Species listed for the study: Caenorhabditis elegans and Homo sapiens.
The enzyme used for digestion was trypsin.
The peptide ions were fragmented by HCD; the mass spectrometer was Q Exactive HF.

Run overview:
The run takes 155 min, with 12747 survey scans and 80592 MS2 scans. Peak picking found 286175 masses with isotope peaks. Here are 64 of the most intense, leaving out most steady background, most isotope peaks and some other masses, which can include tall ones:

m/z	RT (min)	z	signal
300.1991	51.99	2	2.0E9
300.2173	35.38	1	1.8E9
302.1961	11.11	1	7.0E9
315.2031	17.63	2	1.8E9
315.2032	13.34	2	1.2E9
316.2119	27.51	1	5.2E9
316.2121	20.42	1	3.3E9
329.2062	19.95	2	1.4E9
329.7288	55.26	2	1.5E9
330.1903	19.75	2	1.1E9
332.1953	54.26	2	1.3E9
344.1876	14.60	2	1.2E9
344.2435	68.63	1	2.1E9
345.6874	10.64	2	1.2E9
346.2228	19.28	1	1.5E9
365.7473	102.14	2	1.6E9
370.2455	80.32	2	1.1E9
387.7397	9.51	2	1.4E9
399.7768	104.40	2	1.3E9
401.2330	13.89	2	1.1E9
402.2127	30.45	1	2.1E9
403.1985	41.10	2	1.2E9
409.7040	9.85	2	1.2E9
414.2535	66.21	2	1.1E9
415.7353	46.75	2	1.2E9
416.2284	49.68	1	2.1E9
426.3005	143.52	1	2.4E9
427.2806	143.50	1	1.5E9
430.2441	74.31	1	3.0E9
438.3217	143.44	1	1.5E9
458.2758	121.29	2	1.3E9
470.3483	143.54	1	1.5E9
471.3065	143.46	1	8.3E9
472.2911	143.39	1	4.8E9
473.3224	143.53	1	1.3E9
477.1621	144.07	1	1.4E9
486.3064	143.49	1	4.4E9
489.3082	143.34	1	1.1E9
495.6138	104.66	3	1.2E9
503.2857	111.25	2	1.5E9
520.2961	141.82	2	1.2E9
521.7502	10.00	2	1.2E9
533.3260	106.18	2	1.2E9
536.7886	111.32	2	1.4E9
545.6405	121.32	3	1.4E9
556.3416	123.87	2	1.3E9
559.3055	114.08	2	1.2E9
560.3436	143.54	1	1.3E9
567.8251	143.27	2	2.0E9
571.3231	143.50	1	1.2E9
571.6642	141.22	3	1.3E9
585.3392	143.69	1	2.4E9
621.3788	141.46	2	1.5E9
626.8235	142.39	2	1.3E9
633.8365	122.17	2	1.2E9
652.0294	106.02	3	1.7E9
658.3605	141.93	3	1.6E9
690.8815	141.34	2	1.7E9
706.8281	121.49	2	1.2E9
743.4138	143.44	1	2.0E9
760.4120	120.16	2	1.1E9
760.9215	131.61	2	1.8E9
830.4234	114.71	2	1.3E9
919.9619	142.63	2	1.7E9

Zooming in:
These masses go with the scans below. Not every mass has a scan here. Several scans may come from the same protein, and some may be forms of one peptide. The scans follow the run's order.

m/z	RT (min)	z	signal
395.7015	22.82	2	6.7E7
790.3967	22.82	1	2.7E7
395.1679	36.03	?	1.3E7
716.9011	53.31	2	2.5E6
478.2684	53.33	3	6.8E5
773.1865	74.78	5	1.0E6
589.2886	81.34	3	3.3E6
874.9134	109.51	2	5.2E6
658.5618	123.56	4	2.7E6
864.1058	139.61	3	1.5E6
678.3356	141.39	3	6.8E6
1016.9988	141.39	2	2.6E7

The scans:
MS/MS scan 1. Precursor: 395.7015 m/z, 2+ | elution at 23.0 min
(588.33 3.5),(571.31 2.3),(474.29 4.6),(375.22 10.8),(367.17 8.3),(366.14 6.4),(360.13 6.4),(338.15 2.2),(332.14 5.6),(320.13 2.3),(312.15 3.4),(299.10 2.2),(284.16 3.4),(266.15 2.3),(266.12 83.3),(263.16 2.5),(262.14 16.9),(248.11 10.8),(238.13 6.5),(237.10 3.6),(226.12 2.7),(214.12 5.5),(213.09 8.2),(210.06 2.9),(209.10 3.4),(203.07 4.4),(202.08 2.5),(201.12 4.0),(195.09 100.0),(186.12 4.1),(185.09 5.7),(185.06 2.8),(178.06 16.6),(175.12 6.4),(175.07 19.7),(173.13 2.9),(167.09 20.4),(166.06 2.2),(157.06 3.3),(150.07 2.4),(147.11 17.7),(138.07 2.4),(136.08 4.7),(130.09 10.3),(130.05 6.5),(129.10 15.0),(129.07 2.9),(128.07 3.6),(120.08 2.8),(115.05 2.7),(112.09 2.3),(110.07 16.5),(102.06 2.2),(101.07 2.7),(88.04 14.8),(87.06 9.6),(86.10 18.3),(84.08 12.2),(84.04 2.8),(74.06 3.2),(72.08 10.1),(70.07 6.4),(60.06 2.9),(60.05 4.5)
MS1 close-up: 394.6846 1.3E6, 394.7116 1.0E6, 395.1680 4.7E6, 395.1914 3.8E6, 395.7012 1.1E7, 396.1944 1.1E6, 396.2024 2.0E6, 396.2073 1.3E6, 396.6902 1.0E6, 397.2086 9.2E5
First choice: SNDVIDK
Confidence: 98%
Competing matches: -
Assigned peaks: 147.11 is y1, 262.14 is y2, 375.22 is y3, 474.29 is y4, 202.08 is b2, 129.10 is y1-H2O, 130.09 is y1-NH3, 571.31 is y5-H2O, 185.06 is b2-NH3, 299.10 is b3-H2O, 60.05 is a1, 72.08 is imm V, 84.08 is imm K-NH3, 86.10 is imm L/I, 87.06 is imm N, 88.04 is imm D

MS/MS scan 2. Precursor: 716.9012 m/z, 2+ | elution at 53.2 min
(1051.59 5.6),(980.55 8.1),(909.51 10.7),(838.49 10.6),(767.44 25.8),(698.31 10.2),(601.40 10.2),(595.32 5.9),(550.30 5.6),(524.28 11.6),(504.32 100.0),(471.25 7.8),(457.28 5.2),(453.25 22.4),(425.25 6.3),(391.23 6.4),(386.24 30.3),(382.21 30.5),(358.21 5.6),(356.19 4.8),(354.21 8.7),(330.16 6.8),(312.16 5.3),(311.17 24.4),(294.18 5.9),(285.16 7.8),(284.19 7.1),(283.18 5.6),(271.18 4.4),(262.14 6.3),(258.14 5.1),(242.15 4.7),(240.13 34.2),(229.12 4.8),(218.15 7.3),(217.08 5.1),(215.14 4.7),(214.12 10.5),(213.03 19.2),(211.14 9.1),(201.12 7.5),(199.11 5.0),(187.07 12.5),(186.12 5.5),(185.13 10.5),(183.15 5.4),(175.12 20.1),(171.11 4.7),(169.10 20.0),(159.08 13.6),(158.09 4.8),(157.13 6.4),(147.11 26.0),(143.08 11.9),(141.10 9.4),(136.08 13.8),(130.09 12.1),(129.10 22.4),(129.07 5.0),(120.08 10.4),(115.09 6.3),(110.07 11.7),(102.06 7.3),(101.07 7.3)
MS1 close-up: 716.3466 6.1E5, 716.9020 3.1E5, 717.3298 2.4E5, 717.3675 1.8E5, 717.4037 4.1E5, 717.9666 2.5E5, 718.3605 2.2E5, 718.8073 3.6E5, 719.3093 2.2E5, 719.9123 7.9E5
First choice: AAAPAAAAAPAAAAPAAK
Confidence: 99%
Competing matches: -
Assigned peaks: 147.11 is y1, 218.15 is y2, 386.24 is y4, 457.28 is y5, 767.44 is y9, 838.49 is y10, 909.51 is y11, 980.55 is y12, 1051.59 is y13, 143.08 is b2, 214.12 is b3, 311.17 is b4, 382.21 is b5, 453.25 is b6, 524.28 is b7, 595.32 is b8, 129.10 is y1-H2O, 130.09 is y1-NH3, 201.12 is y2-NH3, 271.18 is y3-H2O, 115.09 is a2, 186.12 is a3, 283.18 is a4, 354.21 is a5, 425.25 is a6, 240.13 is internal AAP, 285.16 is internal AAAA

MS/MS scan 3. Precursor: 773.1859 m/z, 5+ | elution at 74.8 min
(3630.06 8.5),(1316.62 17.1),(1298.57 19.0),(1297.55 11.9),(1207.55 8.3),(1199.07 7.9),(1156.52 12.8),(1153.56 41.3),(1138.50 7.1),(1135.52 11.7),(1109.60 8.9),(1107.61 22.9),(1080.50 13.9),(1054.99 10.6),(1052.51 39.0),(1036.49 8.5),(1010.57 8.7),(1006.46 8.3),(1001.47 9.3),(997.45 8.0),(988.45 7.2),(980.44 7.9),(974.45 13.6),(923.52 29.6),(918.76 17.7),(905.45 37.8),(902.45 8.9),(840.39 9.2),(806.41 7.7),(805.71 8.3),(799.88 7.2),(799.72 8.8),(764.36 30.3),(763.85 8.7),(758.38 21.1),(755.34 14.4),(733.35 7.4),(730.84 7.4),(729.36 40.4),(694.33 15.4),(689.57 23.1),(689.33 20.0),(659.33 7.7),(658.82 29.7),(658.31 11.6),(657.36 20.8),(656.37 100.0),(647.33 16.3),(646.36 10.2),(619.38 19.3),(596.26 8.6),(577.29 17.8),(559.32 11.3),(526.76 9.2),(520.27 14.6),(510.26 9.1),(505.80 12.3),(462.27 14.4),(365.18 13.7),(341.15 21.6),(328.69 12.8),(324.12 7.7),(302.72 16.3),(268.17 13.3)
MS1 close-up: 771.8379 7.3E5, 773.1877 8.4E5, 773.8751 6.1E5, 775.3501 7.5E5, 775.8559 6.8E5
First choice: HVTATHPDELTTASHPQPTHPSAPQDPSPAVPSTPVR selected as M+1
Confidence: 70%
Competing matches: HVTATHPDELTTASHPQ[+0.9840]PTHPSAPQDPSPAVPSTPVR (confidence 10%)
The 1 Da shift has two readings: isotope or deamidation.
Assigned peaks for the leading candidate: 559.32 is y5, 656.37 is y6, 328.69 is y6++, 923.52 is y9, 462.27 is y9++, 1010.57 is y10, 1107.61 is y11, 510.26 is b5, 647.33 is b6, 988.45 is b9, 799.88 is b15++, 918.76 is b26+++, 1199.07 is b23-NH3++, 268.17 is internal PAV, 341.15 is internal PQD, 596.26 is internal PSAPQD

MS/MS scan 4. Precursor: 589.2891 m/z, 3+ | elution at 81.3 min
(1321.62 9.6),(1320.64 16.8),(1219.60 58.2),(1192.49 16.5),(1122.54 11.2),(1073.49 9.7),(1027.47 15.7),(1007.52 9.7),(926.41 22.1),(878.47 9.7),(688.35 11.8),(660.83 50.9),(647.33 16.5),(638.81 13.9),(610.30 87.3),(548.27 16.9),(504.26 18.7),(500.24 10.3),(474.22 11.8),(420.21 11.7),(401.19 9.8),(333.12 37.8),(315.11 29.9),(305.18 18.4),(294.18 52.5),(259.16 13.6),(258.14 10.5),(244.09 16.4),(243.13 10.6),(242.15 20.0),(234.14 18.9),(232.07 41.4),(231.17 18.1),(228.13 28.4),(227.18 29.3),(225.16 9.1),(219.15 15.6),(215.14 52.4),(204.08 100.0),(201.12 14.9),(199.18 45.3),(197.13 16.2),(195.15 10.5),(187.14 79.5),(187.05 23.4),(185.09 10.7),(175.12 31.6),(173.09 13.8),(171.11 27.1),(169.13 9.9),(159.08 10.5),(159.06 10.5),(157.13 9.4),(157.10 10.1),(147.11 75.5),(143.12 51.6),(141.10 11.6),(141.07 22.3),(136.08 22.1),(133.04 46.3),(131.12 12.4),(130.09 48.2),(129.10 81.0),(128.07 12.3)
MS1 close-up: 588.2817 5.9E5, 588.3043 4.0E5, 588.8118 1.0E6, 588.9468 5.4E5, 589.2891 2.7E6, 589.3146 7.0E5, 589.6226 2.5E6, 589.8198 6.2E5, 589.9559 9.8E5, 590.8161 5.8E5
First choice: C[+57.0215]ATITPDEARVEEFK
Confidence: 99%
Competing matches: -
Assigned peaks: 147.11 is y1, 294.18 is y2, 878.47 is y7, 1007.52 is y8, 504.26 is y8++, 1122.54 is y9, 1219.60 is y10, 610.30 is y10++, 1320.64 is y11, 660.83 is y11++, 232.07 is b2, 333.12 is b3, 129.10 is y1-H2O, 130.09 is y1-NH3, 315.11 is b3-H2O, 133.04 is a1, 204.08 is a2, 173.09 is internal AT, 187.14 is internal TI-CO, 197.13 is internal TI-H2O, 215.14 is internal TI

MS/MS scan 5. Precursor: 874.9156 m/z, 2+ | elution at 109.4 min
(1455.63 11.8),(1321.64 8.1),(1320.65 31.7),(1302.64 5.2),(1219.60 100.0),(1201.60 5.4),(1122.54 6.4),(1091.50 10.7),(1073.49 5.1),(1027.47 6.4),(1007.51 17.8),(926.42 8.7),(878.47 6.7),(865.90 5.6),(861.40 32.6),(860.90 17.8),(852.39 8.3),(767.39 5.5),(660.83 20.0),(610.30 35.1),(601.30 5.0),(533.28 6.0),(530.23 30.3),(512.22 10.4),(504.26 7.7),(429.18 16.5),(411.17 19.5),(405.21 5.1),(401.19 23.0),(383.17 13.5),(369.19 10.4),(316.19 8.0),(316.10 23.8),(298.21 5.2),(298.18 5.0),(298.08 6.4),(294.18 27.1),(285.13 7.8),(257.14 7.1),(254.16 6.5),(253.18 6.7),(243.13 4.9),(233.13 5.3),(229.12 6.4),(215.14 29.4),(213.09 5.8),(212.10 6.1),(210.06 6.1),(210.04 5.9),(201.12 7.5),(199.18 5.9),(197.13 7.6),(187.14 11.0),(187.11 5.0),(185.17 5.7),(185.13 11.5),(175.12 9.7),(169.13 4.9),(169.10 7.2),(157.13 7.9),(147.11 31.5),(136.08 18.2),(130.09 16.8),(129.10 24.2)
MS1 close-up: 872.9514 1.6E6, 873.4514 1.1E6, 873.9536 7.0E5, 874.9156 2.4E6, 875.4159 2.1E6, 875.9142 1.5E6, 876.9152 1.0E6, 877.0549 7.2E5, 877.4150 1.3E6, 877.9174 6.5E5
Relative to scan 4, the neutral mass is about 17.03 Da lighter. Shared peaks include scan 4's y7, y8, y8++, y9, y10, y10++, y11 and y11++. Shifted by that mass: that scan's b3 to 316.10.
First choice: C[+39.9949]ATITPDEARVEEFK
Confidence: 70%
Competing matches: -
Assigned peaks: 147.11 is y1, 294.18 is y2, 878.47 is y7, 1007.51 is y8, 504.26 is y8++, 1122.54 is y9, 1219.60 is y10, 610.30 is y10++, 1320.65 is y11, 660.83 is y11++, 316.10 is b3, 429.18 is b4, 530.23 is b5, 1455.63 is b13, 129.10 is y1-H2O, 130.09 is y1-NH3, 405.21 is y3-H2O, 601.30 is y10-H2O++, 1302.64 is y11-H2O, 298.08 is b3-H2O, 411.17 is b4-H2O, 512.22 is b5-H2O, 401.19 is a4, 865.90 is p-H2O++, 187.14 is internal TI-CO, 197.13 is internal TI-H2O, 201.12 is internal VE-CO, 213.09 is internal PD, 215.14 is internal TI, 229.12 is internal VE, 298.18 is internal TIT-H2O, 316.19 is internal TIT

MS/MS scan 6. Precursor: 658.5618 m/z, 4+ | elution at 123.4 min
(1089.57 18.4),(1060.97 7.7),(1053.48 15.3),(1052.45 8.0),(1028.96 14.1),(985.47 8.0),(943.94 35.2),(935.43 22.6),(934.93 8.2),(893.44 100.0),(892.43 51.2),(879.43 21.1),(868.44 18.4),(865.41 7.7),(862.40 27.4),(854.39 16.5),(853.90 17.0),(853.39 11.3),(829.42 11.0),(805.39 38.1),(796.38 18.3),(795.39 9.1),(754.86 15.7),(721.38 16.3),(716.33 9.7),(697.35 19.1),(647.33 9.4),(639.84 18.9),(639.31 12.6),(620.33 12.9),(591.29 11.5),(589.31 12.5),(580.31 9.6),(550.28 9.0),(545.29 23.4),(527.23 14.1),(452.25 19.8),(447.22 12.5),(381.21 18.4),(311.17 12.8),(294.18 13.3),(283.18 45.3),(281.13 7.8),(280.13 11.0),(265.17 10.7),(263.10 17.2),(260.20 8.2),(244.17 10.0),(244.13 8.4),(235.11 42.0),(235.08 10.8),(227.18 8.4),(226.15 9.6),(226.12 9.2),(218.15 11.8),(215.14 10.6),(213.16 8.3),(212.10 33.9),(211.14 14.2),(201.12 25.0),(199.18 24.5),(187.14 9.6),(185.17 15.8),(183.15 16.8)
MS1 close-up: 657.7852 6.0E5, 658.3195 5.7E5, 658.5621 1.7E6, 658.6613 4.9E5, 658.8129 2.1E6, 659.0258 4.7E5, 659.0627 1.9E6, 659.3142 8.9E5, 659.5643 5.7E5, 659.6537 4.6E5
First choice: GPGVSLSM[+15.9949]YNTDDSIRDFAHASFK
Confidence: 99%
Competing matches: -
Assigned peaks: 294.18 is y2, 381.21 is y3, 452.25 is y4, 589.31 is y5, 639.84 is y11++, 697.35 is y12++, 754.86 is y13++, 805.39 is y14++, 862.40 is y15++, 943.94 is y16++, 1060.97 is y18++, 212.10 is b3, 311.17 is b4, 796.38 is y14-H2O++, 853.39 is y15-H2O++, 853.90 is y15-NH3++, 934.93 is y16-H2O++, 935.43 is y16-NH3++, 1052.45 is y18-NH3++, 580.31 is b7-H2O, 283.18 is a4, 226.12 is internal GVS-H2O, 244.13 is internal GVS

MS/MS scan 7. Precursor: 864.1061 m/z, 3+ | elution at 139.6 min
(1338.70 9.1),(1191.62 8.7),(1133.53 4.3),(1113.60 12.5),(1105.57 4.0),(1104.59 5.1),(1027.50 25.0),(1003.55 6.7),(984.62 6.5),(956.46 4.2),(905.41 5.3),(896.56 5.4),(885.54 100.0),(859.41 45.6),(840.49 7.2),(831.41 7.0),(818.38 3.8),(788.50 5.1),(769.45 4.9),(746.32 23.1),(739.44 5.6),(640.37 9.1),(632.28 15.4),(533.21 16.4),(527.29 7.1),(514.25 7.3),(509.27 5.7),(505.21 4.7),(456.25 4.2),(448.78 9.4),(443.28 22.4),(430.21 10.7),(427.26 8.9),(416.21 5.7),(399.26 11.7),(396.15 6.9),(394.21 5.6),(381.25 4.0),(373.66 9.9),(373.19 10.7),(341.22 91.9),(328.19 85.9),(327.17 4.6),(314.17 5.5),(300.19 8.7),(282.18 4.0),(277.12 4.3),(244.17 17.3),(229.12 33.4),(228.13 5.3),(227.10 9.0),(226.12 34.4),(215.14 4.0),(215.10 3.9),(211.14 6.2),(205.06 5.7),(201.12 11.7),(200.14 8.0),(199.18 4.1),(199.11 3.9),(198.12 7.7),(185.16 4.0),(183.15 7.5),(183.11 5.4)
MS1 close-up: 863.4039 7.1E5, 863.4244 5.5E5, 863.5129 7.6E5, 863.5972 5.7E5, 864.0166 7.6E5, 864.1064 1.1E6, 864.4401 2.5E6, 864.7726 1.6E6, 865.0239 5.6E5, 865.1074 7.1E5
First choice: [+42.0106]-SEHHVNIPAPQFSTYATVIDPPK
Confidence: 99%
Competing matches: -
Assigned peaks: 244.17 is y2, 341.22 is y3, 456.25 is y4, 769.45 is y7, 840.49 is y8, 1003.55 is y9, 1104.59 is y10, 1191.62 is y11, 1338.70 is y12, 396.15 is b3, 533.21 is b4, 632.28 is b5, 746.32 is b6, 373.66 is b6++, 859.41 is b7, 430.21 is b7++, 956.46 is b8, 1027.50 is b9, 514.25 is b9++, 505.21 is a4, 831.41 is a7, 282.18 is internal IPA, 328.19 is internal VID, 373.19 is internal PQF, 394.21 is internal PAPQ

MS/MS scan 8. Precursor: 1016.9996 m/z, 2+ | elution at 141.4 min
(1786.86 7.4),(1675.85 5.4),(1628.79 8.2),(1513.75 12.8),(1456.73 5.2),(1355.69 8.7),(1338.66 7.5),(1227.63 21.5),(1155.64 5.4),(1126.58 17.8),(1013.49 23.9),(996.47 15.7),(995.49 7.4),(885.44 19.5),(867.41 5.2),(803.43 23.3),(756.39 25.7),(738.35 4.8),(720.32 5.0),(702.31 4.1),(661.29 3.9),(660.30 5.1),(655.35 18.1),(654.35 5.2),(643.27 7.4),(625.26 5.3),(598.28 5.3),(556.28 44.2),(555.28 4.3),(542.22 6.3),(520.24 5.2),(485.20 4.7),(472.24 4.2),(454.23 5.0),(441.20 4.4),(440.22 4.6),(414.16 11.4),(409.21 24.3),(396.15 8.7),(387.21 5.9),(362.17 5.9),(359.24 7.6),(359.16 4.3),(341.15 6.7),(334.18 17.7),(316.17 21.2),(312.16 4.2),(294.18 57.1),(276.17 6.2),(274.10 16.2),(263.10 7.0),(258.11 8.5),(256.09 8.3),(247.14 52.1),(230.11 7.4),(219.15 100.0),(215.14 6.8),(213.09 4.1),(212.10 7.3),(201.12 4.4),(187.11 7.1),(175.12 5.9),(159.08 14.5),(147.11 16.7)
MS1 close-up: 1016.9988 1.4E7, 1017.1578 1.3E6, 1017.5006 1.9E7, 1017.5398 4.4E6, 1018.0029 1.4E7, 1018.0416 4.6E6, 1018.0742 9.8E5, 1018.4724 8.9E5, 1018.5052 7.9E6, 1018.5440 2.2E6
First choice: FVSADGTQTIQETVFDFK
Confidence: 99%
Competing matches: -
Assigned peaks: 147.11 is y1, 294.18 is y2, 409.21 is y3, 556.28 is y4, 655.35 is y5, 756.39 is y6, 885.44 is y7, 1013.49 is y8, 1126.58 is y9, 1227.63 is y10, 1355.69 is y11, 1456.73 is y12, 1513.75 is y13, 1628.79 is y14, 1786.86 is y16, 247.14 is b2, 334.18 is b3, 520.24 is b5, 276.17 is y2-H2O, 995.49 is y8-H2O, 996.47 is y8-NH3, 555.28 is y9-NH3++, 1338.66 is y11-NH3, 316.17 is b3-H2O, 387.21 is b4-H2O, 660.30 is b7-H2O, 219.15 is a2, 159.08 is internal SA, 187.11 is internal VS, 201.12 is internal TV, 212.10 is internal TQ-H2O, 215.14 is internal TI, 230.11 is internal TQ, 256.09 is internal SAD-H2O, 258.11 is internal QE, 263.10 is internal FD, 274.10 is internal SAD, 362.17 is internal VFD, 472.24 is internal TIQE

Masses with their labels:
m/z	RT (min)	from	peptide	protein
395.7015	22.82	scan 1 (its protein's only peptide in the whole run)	SNDVIDK	ints-5 (rests on one peptide)
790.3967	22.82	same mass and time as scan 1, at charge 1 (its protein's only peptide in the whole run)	SNDVIDK	ints-5 (rests on one peptide)
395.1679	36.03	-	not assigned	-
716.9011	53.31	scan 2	AAAPAAAAAPAAAAPAAK	rplp-0
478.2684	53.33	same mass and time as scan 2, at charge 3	AAAPAAAAAPAAAAPAAK	rplp-0
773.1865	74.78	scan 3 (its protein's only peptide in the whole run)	HVTATHPDELTTASHPQPTHPSAPQDPSPAVPSTPVR selected as M+1 (uncertain)	rab-33 (rests on one peptide)
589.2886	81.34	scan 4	C[+57.0215]ATITPDEARVEEFK	idh-1
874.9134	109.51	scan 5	C[+39.9949]ATITPDEARVEEFK (uncertain)	idh-1, if the peptide is right
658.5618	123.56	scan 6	GPGVSLSM[+15.9949]YNTDDSIRDFAHASFK	idh-1
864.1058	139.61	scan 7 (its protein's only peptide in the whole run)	[+42.0106]-SEHHVNIPAPQFSTYATVIDPPK	rab-33 (rests on one peptide)
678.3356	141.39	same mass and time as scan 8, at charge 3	FVSADGTQTIQETVFDFK	idh-1
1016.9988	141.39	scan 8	FVSADGTQTIQETVFDFK	idh-1

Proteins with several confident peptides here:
- Scans 3 and 7: 2 peptides of Ras-related protein Rab-33 (rab-33, Q20365). These scans cover residues 2-61 of its 307 residues.
- Scans 4, 6 and 8: 3 peptides of Isocitrate dehydrogenase [NADP] (idh-1, H9G2T4). These scans cover residues 97-111 and 180-221 of its 435 residues. Scan 5 may belong here too.